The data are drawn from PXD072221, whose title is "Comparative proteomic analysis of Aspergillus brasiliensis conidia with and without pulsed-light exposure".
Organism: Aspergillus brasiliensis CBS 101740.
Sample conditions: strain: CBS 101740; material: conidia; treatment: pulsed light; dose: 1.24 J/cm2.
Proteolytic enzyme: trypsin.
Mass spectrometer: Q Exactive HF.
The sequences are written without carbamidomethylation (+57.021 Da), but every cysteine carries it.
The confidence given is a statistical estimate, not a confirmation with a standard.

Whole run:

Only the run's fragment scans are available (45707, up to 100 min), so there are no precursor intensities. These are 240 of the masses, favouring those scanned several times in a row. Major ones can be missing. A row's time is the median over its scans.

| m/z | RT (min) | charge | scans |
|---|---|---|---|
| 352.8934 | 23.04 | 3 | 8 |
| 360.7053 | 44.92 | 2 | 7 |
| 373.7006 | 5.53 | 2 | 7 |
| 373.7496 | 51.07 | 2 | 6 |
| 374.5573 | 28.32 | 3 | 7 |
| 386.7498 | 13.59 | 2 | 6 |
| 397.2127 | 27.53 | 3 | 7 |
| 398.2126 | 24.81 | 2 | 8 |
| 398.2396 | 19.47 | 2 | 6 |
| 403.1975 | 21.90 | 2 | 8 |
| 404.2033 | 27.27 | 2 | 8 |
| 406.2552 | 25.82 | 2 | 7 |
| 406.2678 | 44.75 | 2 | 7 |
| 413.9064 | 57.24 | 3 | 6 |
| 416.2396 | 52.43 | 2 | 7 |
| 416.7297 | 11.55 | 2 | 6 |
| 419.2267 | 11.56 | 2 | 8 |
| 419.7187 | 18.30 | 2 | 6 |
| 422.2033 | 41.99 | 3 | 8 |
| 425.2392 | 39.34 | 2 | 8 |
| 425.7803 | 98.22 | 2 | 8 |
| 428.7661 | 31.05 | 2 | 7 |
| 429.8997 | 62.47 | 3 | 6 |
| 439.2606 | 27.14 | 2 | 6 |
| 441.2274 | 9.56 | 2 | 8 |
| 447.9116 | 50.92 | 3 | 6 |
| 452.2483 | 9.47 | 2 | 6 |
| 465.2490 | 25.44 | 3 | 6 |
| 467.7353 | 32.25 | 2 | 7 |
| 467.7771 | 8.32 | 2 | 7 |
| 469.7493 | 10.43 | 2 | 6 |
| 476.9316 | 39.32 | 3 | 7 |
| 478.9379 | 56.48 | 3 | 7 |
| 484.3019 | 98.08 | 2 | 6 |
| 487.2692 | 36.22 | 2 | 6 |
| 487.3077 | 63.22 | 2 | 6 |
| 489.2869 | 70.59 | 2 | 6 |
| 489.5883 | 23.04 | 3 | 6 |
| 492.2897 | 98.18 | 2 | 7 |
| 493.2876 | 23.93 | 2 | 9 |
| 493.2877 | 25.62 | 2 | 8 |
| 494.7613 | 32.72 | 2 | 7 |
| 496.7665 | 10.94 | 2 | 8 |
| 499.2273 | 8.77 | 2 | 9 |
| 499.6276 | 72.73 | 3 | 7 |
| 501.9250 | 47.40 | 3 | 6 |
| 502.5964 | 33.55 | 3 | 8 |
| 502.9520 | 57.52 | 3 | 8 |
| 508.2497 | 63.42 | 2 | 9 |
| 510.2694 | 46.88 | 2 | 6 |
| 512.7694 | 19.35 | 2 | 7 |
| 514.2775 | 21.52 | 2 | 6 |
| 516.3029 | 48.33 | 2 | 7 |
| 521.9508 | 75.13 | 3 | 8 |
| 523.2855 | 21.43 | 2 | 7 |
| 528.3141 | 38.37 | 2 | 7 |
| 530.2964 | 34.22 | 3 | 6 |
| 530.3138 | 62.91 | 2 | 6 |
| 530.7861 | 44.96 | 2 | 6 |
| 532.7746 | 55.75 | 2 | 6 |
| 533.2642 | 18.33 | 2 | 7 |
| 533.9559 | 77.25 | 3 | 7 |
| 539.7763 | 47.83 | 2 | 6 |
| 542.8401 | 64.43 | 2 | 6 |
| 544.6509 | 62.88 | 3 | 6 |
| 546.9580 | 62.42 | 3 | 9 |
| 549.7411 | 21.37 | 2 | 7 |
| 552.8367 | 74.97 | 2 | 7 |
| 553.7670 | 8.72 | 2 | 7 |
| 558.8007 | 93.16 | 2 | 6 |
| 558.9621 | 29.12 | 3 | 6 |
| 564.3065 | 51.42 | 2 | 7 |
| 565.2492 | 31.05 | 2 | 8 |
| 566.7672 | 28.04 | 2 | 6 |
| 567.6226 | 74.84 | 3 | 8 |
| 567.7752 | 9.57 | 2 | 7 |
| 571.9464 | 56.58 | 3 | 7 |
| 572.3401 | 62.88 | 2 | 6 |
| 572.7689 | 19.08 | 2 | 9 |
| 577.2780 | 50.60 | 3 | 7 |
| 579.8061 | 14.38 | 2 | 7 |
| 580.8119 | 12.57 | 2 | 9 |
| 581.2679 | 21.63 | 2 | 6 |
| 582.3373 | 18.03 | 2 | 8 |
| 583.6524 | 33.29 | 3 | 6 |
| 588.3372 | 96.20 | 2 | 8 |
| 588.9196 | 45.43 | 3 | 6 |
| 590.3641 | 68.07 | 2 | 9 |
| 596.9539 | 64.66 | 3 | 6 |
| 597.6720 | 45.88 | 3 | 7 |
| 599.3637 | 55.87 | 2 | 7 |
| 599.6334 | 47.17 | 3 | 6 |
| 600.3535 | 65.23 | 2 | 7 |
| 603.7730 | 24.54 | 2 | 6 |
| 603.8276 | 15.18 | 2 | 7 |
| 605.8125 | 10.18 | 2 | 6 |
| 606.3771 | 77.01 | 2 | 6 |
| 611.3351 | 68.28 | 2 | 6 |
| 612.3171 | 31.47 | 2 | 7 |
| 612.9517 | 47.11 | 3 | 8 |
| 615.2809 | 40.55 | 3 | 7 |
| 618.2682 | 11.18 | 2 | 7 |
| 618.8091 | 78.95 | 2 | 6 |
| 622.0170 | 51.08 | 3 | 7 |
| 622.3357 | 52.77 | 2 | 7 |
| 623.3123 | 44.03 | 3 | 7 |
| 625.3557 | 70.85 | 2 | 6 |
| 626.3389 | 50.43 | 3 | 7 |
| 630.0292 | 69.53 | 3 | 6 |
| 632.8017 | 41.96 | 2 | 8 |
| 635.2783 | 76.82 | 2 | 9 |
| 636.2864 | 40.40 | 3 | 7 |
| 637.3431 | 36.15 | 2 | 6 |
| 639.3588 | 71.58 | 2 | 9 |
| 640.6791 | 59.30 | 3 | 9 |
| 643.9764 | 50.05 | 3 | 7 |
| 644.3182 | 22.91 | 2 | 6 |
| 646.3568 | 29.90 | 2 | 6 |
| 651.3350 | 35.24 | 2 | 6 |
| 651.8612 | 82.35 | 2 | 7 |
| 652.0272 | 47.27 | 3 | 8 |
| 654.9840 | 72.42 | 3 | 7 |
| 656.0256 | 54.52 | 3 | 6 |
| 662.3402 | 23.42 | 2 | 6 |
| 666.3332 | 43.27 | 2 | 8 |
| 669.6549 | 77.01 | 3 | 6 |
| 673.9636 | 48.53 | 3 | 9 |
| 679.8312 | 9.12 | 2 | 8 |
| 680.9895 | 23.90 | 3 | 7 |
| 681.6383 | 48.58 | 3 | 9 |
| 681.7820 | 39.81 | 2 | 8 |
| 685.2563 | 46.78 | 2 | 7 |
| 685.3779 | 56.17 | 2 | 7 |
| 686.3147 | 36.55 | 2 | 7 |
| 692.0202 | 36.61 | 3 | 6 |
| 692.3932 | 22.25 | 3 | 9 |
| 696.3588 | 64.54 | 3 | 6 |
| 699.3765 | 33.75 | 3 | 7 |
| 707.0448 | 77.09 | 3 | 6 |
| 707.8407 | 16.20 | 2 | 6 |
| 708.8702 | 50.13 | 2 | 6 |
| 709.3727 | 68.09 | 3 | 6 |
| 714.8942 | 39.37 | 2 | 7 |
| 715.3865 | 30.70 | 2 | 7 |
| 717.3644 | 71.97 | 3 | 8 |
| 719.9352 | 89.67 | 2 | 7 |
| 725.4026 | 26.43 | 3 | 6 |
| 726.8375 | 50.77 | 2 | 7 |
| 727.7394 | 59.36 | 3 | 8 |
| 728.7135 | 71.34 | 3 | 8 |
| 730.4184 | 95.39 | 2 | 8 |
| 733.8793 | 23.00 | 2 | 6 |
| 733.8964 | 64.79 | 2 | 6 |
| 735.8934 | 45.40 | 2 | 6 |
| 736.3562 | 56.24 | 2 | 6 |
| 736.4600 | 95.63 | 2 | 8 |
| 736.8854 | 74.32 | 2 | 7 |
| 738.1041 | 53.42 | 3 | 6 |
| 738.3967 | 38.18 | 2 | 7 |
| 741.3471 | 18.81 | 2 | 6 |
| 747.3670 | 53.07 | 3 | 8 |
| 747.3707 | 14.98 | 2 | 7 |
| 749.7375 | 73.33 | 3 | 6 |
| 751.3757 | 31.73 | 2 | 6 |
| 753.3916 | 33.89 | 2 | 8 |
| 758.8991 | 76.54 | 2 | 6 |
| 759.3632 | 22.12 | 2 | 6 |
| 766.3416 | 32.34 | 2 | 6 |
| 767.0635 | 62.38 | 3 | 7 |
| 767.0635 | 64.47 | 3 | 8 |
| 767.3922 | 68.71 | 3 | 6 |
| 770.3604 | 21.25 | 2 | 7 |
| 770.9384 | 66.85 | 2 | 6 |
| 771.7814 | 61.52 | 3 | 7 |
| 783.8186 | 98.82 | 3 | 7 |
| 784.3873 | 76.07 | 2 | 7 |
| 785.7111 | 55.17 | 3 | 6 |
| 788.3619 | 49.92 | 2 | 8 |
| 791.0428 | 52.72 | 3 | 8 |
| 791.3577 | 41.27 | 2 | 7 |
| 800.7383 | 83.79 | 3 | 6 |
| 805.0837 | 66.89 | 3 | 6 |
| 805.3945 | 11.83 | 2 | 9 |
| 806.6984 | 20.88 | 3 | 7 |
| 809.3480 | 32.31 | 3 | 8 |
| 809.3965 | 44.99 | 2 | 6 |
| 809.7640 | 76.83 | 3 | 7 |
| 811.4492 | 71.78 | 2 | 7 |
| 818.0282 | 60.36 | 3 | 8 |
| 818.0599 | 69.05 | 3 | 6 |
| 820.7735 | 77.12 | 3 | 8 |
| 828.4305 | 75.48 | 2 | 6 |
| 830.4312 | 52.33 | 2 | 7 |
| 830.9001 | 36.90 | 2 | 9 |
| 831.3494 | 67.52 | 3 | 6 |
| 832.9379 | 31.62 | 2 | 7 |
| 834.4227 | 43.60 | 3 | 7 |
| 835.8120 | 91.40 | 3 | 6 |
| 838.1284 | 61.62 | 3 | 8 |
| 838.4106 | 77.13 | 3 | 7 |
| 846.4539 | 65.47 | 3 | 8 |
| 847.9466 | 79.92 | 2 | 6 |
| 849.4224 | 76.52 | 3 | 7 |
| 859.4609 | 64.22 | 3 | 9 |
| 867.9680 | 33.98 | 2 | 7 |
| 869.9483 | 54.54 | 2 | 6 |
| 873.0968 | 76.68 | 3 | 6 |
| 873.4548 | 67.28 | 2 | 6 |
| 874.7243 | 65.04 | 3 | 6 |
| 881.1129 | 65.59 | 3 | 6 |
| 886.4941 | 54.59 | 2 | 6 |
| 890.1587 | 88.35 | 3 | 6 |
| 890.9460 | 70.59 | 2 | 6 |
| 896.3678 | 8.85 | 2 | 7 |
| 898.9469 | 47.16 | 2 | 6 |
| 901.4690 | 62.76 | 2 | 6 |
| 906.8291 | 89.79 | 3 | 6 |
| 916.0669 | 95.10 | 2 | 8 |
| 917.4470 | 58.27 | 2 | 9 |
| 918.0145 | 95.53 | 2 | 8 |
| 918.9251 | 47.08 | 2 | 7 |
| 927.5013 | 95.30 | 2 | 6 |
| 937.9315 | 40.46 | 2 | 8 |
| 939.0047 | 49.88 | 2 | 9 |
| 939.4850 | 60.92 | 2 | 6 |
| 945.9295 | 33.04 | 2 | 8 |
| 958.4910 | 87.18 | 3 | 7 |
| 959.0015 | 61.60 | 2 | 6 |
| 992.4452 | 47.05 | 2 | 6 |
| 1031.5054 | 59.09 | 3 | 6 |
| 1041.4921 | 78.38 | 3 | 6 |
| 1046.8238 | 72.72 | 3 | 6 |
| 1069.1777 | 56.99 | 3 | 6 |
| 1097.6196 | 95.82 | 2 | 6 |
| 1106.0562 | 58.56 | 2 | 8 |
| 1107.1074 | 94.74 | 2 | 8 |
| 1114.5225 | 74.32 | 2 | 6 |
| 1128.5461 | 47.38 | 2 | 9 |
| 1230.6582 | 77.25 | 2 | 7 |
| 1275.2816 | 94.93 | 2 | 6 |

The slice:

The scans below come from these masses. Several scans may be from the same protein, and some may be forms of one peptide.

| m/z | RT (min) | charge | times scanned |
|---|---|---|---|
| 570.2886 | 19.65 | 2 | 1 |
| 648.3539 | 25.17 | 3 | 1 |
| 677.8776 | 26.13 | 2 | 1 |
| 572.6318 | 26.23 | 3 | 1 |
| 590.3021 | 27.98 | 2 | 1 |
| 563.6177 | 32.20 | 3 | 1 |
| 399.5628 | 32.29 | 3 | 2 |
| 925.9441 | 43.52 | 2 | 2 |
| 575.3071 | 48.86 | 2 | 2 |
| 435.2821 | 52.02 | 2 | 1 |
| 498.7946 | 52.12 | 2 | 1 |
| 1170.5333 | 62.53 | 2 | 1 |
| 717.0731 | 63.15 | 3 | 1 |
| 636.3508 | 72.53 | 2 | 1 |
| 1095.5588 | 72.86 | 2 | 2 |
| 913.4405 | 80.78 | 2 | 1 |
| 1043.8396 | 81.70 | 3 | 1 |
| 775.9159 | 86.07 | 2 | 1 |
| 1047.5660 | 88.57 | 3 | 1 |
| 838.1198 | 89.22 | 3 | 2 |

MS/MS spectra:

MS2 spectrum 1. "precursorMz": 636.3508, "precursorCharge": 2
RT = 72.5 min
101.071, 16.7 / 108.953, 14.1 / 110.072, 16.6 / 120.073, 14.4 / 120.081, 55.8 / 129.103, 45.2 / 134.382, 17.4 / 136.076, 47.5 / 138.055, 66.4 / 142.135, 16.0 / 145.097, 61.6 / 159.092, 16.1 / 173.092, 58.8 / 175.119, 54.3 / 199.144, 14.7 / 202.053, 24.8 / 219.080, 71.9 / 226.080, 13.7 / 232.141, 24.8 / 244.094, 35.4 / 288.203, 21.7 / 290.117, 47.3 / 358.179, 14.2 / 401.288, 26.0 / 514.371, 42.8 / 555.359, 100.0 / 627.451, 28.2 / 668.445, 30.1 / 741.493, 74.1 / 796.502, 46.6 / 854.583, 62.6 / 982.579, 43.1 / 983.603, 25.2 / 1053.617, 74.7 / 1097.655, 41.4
Candidates:
#1 AM(+15.99)AWQIPLIGR, 99%
Source protein: Fatty acid synthase subunit beta (ASPBRDRAFT_194025, A0A1L9UV02)
Assigned peaks: 101.071 [imm(Q)], 159.092 [imm(W)], 175.119 [y1], 219.080 [b2], 232.141 [y2], 290.117 [b3], 555.359 [y5], 668.445 [y6], 796.502 [y7], 982.579 [y8], 1053.617 [y9]

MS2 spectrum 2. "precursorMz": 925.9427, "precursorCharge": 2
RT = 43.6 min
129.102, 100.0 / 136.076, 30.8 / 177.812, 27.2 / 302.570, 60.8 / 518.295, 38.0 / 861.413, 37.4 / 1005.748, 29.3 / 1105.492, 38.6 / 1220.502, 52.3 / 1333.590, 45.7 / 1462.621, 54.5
Candidates:
#1 IFKEIDEDTASYTYR, 90%
Source protein: Fatty acid synthase subunit beta (ASPBRDRAFT_194025, A0A1L9UV02)
Assigned peaks: 136.076 [imm(Y)], 518.295 [b4], 861.413 [y7], 1105.492 [y9], 1220.502 [y10], 1333.590 [y11], 1462.621 [y12]

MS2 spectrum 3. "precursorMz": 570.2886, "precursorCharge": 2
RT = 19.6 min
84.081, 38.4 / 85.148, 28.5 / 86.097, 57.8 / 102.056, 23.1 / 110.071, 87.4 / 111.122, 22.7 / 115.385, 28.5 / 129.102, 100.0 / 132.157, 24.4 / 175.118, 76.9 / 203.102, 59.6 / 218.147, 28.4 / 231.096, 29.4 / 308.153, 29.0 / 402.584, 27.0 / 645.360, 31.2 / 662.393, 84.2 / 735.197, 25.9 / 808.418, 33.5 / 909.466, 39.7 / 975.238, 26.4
Candidates:
#1 TETYQQITR, 99%
Source protein: Glycogen debranching enzyme (ASPBRDRAFT_52864, A0A1L9UTH3)
Assigned peaks: 86.097 [imm(L/I)], 175.118 [y1], 203.102 [a2], 231.096 [b2], 645.360 [y5], 808.418 [y6], 909.466 [y7]

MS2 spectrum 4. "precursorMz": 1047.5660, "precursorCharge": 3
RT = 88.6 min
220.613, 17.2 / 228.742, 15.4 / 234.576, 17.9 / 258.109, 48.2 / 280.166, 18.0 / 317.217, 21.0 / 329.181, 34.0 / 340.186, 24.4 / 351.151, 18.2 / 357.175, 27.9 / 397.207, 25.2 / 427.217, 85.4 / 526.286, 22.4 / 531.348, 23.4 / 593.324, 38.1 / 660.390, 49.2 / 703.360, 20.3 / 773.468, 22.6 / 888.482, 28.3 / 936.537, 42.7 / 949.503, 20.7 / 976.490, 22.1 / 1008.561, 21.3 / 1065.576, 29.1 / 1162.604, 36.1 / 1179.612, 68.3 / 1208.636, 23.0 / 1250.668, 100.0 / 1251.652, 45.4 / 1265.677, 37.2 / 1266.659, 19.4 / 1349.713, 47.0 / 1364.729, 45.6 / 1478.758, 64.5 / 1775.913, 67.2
Candidates:
#1 AEGVPIEGLTIGAGVPSIEVANEYIETLGIK via the M+1 peak, 99%
Source protein: Fatty acid synthase subunit beta (ASPBRDRAFT_194025, A0A1L9UV02)
Assigned peaks: 258.109 [b3], 317.217 [y3], 329.181 [a4], 340.186 [int. PIE], 357.175 [b4], 397.207 [int. PIEG], 427.217 [int. PSIE], 526.286 [int. PSIEV], 531.348 [y5], 660.390 [y6], 773.468 [y7], 888.482 [y16^2+], 936.537 [y8], 949.503 [b10-H2O], 1065.576 [y9], 1162.604 [y10-NH3], 1179.612 [y10], 1208.636 [b13], 1250.668 [y11], 1265.677 [b14], 1349.713 [y12], 1364.729 [b15], 1478.758 [y13], 1775.913 [y16]

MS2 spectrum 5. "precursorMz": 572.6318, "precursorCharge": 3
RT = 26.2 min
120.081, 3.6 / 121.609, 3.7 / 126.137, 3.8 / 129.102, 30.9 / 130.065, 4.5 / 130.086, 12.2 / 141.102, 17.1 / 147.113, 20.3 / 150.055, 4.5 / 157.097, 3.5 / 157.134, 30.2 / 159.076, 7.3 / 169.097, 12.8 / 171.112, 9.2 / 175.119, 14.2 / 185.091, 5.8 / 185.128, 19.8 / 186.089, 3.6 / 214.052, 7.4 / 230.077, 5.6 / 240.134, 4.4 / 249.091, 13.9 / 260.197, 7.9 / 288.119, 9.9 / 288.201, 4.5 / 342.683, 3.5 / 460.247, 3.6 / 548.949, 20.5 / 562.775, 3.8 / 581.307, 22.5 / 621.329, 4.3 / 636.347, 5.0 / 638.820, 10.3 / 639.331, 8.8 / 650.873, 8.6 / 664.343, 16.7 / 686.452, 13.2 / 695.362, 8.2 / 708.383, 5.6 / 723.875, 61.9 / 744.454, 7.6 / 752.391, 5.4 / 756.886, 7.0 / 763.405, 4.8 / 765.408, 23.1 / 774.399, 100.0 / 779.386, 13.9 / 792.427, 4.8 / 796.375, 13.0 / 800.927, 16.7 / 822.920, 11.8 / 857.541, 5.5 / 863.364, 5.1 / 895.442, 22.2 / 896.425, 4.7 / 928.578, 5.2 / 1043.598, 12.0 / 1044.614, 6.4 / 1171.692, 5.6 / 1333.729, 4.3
Candidates:
#1 APTGLDQNRVPYTQR, 99%
Source protein: Fatty acid synthase subunit beta (ASPBRDRAFT_194025, A0A1L9UV02)
Assigned peaks: 141.102 [a2], 159.076 [int. TG], 169.097 [b2], 171.112 [int. GL], 175.119 [y1], 548.949 [y14^3+], 581.307 [y9^2+], 638.820 [y10^2+], 664.343 [y5], 695.362 [y11^2+], 723.875 [y12^2+], 763.405 [y6], 774.399 [y13^2+], 822.920 [y14^2+]

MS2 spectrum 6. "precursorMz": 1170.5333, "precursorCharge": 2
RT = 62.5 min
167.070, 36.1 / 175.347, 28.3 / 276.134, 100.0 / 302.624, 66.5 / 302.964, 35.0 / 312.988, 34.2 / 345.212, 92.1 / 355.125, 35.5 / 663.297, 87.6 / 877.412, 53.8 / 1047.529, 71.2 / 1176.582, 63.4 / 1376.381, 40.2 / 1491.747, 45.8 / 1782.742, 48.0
Candidates:
#1 FQQDVDDSDIEGLTISEDANK via the M+1 peak, 90%
Source protein: Fatty acid synthase subunit beta (ASPBRDRAFT_194025, A0A1L9UV02)
Assigned peaks: 276.134 [b2], 663.297 [y6], 877.412 [y8], 1047.529 [y10], 1176.582 [y11], 1491.747 [y14]

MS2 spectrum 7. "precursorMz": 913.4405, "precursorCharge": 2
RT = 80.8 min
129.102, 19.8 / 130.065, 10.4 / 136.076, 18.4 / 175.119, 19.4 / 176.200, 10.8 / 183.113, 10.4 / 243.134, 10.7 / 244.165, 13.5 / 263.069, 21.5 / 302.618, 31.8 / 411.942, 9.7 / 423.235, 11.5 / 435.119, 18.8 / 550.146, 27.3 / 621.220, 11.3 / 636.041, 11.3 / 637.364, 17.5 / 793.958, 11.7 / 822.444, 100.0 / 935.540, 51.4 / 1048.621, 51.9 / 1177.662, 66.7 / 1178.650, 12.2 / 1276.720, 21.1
Candidates:
#1 M(+15.99)DGDDVELLGQTLTFR, 90%
Source protein: Fatty acid synthase subunit beta (ASPBRDRAFT_194025, A0A1L9UV02)
Assigned peaks: 175.119 [y1], 243.134 [int. EL], 263.069 [b2], 423.235 [y3], 435.119 [b4], 550.146 [b5], 637.364 [y5], 822.444 [y7], 935.540 [y8], 1048.621 [y9], 1177.662 [y10], 1276.720 [y11]

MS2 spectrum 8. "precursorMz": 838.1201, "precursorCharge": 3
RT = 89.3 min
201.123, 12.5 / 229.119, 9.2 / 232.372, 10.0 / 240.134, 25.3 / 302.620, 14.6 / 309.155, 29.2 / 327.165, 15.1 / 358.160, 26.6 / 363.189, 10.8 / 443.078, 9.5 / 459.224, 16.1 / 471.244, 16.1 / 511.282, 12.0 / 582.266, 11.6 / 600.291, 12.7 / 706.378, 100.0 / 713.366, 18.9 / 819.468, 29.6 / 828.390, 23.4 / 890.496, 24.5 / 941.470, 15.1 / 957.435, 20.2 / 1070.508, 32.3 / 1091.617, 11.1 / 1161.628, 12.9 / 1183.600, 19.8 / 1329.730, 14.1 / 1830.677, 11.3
Candidates:
#1 ILEDLEDIEIPAASLAIPVFDTK, 90%
Source protein: Fatty acid synthase subunit beta (ASPBRDRAFT_194025, A0A1L9UV02)
Assigned peaks: 201.123 [int. SL], 240.134 [int. PAA], 327.165 [int. PAAS], 358.160 [int. LED], 363.189 [y3], 471.244 [b4], 511.282 [int. PAASLA], 706.378 [y6], 713.366 [b6], 819.468 [y7], 828.390 [b7], 890.496 [y8], 941.470 [b8], 1070.508 [b9], 1161.628 [y11], 1183.600 [b10], 1329.730 [y13]

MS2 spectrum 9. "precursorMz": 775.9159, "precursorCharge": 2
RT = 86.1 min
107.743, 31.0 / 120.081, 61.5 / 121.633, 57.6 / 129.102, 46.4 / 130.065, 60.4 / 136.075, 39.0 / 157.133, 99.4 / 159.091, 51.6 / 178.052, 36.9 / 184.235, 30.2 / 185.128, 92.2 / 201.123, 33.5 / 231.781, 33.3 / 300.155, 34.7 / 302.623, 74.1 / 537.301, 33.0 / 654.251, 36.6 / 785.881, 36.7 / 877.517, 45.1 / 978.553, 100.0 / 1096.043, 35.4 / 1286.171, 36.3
Candidates:
#1 ALDCLTNLLNYLK, 90%
Source protein: Fatty acid synthase subunit beta (ASPBRDRAFT_194025, A0A1L9UV02)
Assigned peaks: 129.102 [y1-H2O], 136.075 [imm(Y)], 157.133 [a2], 185.128 [b2], 300.155 [b3], 537.301 [y4], 877.517 [y7], 978.553 [y8]

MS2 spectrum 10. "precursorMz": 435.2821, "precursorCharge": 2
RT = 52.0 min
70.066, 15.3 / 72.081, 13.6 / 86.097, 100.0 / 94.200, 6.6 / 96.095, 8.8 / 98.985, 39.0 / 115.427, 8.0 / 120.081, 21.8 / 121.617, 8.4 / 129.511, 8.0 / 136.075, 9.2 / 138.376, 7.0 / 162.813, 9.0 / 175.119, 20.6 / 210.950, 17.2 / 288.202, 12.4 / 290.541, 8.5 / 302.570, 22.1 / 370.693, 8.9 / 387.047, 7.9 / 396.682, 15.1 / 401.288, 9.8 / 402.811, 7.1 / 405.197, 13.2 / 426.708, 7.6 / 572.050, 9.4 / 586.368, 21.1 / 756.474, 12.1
Candidates:
#1 LGINALIR, 99%
Source protein: Glycogen debranching enzyme (ASPBRDRAFT_52864, A0A1L9UTH3)
Assigned peaks: 86.097 [imm(L/I)], 175.119 [y1], 288.202 [y2], 401.288 [y3], 586.368 [y5], 756.474 [y7]

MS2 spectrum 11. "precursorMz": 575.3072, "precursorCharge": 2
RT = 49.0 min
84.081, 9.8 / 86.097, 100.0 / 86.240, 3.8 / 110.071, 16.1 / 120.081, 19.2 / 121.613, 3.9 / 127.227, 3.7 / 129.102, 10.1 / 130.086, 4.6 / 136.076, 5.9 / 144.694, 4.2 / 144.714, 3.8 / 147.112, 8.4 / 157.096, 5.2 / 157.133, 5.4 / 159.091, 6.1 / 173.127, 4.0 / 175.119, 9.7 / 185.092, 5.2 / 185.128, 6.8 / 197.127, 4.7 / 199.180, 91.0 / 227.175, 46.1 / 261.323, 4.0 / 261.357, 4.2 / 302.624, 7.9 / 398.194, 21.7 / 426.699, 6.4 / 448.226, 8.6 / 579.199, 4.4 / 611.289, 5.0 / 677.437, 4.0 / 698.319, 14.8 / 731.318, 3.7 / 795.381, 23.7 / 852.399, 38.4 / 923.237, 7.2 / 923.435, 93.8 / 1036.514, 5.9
Candidates:
#1 LLAGPSYSWR, 99%
Source protein: Fatty acid synthase subunit beta (ASPBRDRAFT_194025, A0A1L9UV02)
Assigned peaks: 86.097 [imm(L/I)], 136.076 [imm(Y)], 157.096 [int. PS-CO], 157.133 [int. LA-CO], 159.091 [imm(W)], 175.119 [y1], 185.092 [int. PS], 185.128 [int. LA], 199.180 [a2], 227.175 [b2], 398.194 [y6^2+], 426.699 [y7^2+], 448.226 [y3], 611.289 [y4], 698.319 [y5], 795.381 [y6], 852.399 [y7], 923.435 [y8], 1036.514 [y9]

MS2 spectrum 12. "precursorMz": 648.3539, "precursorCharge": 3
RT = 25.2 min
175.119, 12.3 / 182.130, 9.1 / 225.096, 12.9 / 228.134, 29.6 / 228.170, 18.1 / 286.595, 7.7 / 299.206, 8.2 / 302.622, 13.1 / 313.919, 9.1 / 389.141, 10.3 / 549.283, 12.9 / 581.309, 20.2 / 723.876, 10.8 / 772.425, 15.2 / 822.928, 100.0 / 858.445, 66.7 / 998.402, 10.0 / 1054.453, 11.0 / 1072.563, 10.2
Against scan 5, this peptide measures about 227.17 Da heavier. Recurring here: that scan's y1, y9^2+, y12^2+ and y14^2+.
Candidates:
#1 VKAPTGLDQNRVPYTQR, 90%
Source protein: Fatty acid synthase subunit beta (ASPBRDRAFT_194025, A0A1L9UV02)
Assigned peaks: 175.119 [y1], 228.170 [b2], 299.206 [b3], 549.283 [y4-H2O], 581.309 [y9^2+], 723.876 [y12^2+], 822.928 [y14^2+], 858.445 [y15^2+]

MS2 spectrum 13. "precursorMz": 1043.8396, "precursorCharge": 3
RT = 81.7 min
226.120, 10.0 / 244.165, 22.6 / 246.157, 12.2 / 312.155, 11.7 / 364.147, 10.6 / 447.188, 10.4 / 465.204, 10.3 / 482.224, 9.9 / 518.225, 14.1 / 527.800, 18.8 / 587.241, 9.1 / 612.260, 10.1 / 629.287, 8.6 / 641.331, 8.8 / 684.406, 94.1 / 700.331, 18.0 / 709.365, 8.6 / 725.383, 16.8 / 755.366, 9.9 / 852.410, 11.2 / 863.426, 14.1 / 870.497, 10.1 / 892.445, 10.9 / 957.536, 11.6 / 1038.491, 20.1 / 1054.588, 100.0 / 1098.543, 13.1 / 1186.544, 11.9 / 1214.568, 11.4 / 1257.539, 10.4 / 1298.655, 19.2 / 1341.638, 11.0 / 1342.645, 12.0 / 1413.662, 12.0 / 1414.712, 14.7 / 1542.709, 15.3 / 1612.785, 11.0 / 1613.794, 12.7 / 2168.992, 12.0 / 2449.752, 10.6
Candidates:
#1 DTFTASLPQPTDELAQDDEPSSVPELVAR via the M+1 peak, 90%
Source protein: Fatty acid synthase subunit beta (ASPBRDRAFT_194025, A0A1L9UV02)
Assigned peaks: 226.120 [int. PQ], 246.157 [y2], 364.147 [b3], 447.188 [b4-H2O], 465.204 [b4], 518.225 [b5-H2O], 527.800 [y10^2+], 641.331 [y12-NH3^2+], 684.406 [y6], 863.426 [y16^2+], 870.497 [y8], 957.536 [y9], 1054.588 [y10], 1257.539 [b12-NH3], 1298.655 [y12], 1413.662 [y13], 1612.785 [y15], 1613.794 [y15 isotope]

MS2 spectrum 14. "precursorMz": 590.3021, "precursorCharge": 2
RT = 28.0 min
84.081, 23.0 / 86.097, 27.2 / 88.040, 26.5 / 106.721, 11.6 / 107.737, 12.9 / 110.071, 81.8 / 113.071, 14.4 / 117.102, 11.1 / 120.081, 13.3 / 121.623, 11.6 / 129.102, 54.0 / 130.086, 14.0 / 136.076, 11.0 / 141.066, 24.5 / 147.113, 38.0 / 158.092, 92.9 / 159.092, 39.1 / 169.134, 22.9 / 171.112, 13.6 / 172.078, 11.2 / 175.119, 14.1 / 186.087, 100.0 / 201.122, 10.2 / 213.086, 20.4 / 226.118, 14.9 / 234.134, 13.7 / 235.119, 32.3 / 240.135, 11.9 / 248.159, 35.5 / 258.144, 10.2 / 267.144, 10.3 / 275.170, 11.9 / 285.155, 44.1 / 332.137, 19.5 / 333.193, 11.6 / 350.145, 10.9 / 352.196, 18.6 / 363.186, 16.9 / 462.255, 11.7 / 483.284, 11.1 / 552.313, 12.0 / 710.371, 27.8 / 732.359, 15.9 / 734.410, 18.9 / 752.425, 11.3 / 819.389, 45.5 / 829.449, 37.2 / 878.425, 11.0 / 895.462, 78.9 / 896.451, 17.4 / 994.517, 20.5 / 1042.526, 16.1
Candidates:
#1 NAVGQTFVDTK, 99%
Source protein: Fatty acid synthase subunit beta (ASPBRDRAFT_194025, A0A1L9UV02)
Assigned peaks: 84.081 [imm(K-NH3)], 88.040 [imm(D)], 120.081 [imm(F)], 129.102 [y1-H2O], 130.086 [y1-NH3], 147.113 [y1], 158.092 [a2], 186.087 [b2], 248.159 [y2], 267.144 [b3-H2O], 285.155 [b3], 363.186 [y3], 462.255 [y4], 710.371 [y6], 878.425 [y8-NH3], 994.517 [y9]

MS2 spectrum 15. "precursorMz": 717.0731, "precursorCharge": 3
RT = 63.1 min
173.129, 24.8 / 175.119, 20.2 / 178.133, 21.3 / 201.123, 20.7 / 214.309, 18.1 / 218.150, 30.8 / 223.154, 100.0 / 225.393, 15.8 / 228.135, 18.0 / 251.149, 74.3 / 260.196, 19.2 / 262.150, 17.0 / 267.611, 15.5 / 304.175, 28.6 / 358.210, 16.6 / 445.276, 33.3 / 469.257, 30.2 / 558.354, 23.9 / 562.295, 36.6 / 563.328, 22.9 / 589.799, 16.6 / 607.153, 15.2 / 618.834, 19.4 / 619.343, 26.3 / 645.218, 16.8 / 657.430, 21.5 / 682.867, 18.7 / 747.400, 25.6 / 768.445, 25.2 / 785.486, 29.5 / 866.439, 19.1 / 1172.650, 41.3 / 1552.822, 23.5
Candidates:
#1 HIAFKPGSVDAIQQVINIAK, 90%
Source protein: Fatty acid synthase subunit beta (ASPBRDRAFT_194025, A0A1L9UV02)
Assigned peaks: 201.123 [y2-NH3], 218.150 [y2], 223.154 [a2], 228.135 [int. QV], 251.149 [b2], 304.175 [b3-H2O], 445.276 [y4], 469.257 [b4], 558.354 [y5], 562.295 [b11^2+], 618.834 [b12^2+], 657.430 [y6], 682.867 [b13^2+], 785.486 [y7]

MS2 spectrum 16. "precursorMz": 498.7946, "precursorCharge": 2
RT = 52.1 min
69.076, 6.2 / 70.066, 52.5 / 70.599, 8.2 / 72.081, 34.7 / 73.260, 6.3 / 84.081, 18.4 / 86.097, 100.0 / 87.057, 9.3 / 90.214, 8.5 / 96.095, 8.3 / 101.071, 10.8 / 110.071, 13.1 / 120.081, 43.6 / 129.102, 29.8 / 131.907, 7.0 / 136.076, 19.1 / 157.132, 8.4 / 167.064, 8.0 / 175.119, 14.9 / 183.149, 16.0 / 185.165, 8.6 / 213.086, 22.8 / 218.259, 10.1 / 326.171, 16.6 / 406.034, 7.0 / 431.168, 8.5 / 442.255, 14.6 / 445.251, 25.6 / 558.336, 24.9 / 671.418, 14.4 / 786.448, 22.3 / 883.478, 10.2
Candidates:
#1 LPDLIGVNR, 99%
Source protein: Enoyl-CoA hydratase (ASPBRDRAFT_115560, A0A1L9UWK9)
Assigned peaks: 70.066 [imm(P)], 72.081 [imm(V)], 86.097 [imm(L/I)], 87.057 [imm(N)], 175.119 [y1], 183.149 [a2], 213.086 [int. PD], 326.171 [b3], 442.255 [y8^2+], 445.251 [y4], 558.336 [y5], 671.418 [y6], 786.448 [y7]

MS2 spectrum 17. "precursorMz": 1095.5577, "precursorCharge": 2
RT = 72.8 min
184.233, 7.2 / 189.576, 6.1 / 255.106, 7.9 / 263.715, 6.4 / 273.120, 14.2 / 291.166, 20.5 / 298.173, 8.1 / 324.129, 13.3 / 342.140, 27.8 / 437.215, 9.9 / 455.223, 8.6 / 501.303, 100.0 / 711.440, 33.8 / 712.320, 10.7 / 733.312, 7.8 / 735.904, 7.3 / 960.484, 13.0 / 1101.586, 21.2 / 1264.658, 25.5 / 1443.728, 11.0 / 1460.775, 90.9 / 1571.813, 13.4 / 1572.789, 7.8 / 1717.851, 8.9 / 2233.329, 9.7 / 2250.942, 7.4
Candidates:
#1 NGTSIEQPVYFENPIPLSGK, 90%
Source protein: Fatty acid synthase subunit beta (ASPBRDRAFT_194025, A0A1L9UV02)
Assigned peaks: 255.106 [b3-H2O], 273.120 [b3], 291.166 [y3], 298.173 [int. PLS], 342.140 [b4-H2O], 455.223 [b5-H2O], 501.303 [y5], 711.440 [y7], 712.320 [b7-H2O], 1101.586 [y10], 1264.658 [y11], 1460.775 [y13], 1571.813 [y14-NH3]

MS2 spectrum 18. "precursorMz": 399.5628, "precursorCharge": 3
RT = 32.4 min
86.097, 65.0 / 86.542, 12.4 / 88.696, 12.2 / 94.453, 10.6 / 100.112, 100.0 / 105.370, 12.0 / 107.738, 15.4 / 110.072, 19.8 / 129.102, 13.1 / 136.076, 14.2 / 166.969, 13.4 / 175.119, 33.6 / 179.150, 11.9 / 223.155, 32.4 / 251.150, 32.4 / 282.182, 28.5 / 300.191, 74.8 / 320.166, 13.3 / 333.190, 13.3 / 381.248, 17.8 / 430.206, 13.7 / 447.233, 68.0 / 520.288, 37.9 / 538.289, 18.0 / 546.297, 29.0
Candidates:
#1 HISISLVNSAR, 99%
Source protein: Fatty acid synthase subunit beta (ASPBRDRAFT_194025, A0A1L9UV02)
Assigned peaks: 86.097 [imm(L/I)], 110.072 [imm(H)], 175.119 [y1], 223.155 [a2], 251.150 [b2], 282.182 [int. SLV-H2O], 300.191 [int. SLV], 320.166 [b3-H2O], 333.190 [y3], 430.206 [y4-NH3], 447.233 [y4], 520.288 [b5-H2O], 538.289 [b5], 546.297 [y5]

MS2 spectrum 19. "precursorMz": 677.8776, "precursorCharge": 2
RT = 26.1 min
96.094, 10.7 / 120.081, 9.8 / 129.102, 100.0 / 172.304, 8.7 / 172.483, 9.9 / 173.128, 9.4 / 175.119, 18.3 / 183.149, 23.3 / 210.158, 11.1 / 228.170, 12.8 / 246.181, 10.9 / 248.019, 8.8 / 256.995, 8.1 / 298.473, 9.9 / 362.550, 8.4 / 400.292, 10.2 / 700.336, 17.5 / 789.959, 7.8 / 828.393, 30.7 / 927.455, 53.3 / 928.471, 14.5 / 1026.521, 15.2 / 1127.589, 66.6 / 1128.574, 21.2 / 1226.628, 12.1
Candidates:
#1 KVTVVQAYYAGR, 99%
Source protein: Fatty acid synthase subunit beta (ASPBRDRAFT_194025, A0A1L9UV02)
Assigned peaks: 175.119 [y1], 210.158 [b2-H2O], 228.170 [b2], 700.336 [y6], 828.393 [y7], 927.455 [y8], 1026.521 [y9], 1127.589 [y10], 1226.628 [y11]

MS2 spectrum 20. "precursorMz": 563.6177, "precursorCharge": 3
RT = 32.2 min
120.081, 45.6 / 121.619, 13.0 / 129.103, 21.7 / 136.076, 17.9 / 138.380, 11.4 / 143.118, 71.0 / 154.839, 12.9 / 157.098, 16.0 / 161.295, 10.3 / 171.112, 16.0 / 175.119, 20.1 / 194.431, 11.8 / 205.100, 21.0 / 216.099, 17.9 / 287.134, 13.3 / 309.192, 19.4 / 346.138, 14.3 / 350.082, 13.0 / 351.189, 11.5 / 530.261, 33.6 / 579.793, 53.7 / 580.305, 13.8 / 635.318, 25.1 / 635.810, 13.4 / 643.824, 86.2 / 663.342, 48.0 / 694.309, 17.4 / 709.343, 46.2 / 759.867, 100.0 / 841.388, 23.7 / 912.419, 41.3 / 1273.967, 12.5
Candidates:
#1 GLTMQVAVERDEQGR, 90%
Source protein: Fatty acid synthase subunit beta (ASPBRDRAFT_194025, A0A1L9UV02)
Assigned peaks: 143.118 [a2], 171.112 [b2], 175.119 [y1], 530.261 [y9^2+], 579.793 [y10^2+], 643.824 [y11^2+], 709.343 [y12^2+], 759.867 [y13^2+]

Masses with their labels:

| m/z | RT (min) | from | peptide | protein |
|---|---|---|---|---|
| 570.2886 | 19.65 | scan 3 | TETYQQITR | Glycogen debranching enzyme (A0A1L9UTH3) |
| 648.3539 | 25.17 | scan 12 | VKAPTGLDQNRVPYTQR | Fatty acid synthase subunit beta (A0A1L9UV02) |
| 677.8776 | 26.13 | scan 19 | KVTVVQAYYAGR | Fatty acid synthase subunit beta (A0A1L9UV02) |
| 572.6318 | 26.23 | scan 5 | APTGLDQNRVPYTQR | Fatty acid synthase subunit beta (A0A1L9UV02) |
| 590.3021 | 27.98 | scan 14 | NAVGQTFVDTK | Fatty acid synthase subunit beta (A0A1L9UV02) |
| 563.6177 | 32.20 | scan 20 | GLTMQVAVERDEQGR | Fatty acid synthase subunit beta (A0A1L9UV02) |
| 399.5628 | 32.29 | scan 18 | HISISLVNSAR | Fatty acid synthase subunit beta (A0A1L9UV02) |
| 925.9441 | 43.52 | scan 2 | IFKEIDEDTASYTYR | Fatty acid synthase subunit beta (A0A1L9UV02) |
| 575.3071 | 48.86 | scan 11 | LLAGPSYSWR | Fatty acid synthase subunit beta (A0A1L9UV02) |
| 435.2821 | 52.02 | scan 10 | LGINALIR | Glycogen debranching enzyme (A0A1L9UTH3) |
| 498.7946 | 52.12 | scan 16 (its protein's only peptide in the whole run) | LPDLIGVNR | Enoyl-CoA hydratase (A0A1L9UWK9) (rests on one peptide) |
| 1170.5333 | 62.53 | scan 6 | FQQDVDDSDIEGLTISEDANK via the M+1 peak | Fatty acid synthase subunit beta (A0A1L9UV02) |
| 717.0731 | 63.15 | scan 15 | HIAFKPGSVDAIQQVINIAK | Fatty acid synthase subunit beta (A0A1L9UV02) |
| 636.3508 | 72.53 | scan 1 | AM(+15.99)AWQIPLIGR | Fatty acid synthase subunit beta (A0A1L9UV02) |
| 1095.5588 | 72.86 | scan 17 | NGTSIEQPVYFENPIPLSGK | Fatty acid synthase subunit beta (A0A1L9UV02) |
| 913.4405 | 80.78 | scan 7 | M(+15.99)DGDDVELLGQTLTFR | Fatty acid synthase subunit beta (A0A1L9UV02) |
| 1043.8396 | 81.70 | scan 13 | DTFTASLPQPTDELAQDDEPSSVPELVAR via the M+1 peak | Fatty acid synthase subunit beta (A0A1L9UV02) |
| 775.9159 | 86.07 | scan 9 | ALDCLTNLLNYLK | Fatty acid synthase subunit beta (A0A1L9UV02) |
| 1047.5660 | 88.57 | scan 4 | AEGVPIEGLTIGAGVPSIEVANEYIETLGIK via the M+1 peak | Fatty acid synthase subunit beta (A0A1L9UV02) |
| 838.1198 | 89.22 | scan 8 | ILEDLEDIEIPAASLAIPVFDTK | Fatty acid synthase subunit beta (A0A1L9UV02) |

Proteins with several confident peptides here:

- Scans 1, 2, 4, 5, 6, 7, 8, 9, 11, 12, 13, 14, 15, 17, 18, 19 and 20: 17 peptides of Fatty acid synthase subunit beta (ASPBRDRAFT_194025, A0A1L9UV02). These scans cover residues 50-78, 133-144, 377-387, 408-424, 451-473, 583-593, 669-679, 682-732, 1120-1140, 1162-1171, 1475-1490, 1546-1565, 1779-1793, 1863-1877 and 1934-1946 of its 2088 residues.
- Scans 3 and 10: 2 peptides of Glycogen debranching enzyme (ASPBRDRAFT_52864, A0A1L9UTH3). These scans cover residues 596-603 and 1476-1484 of its 2022 residues.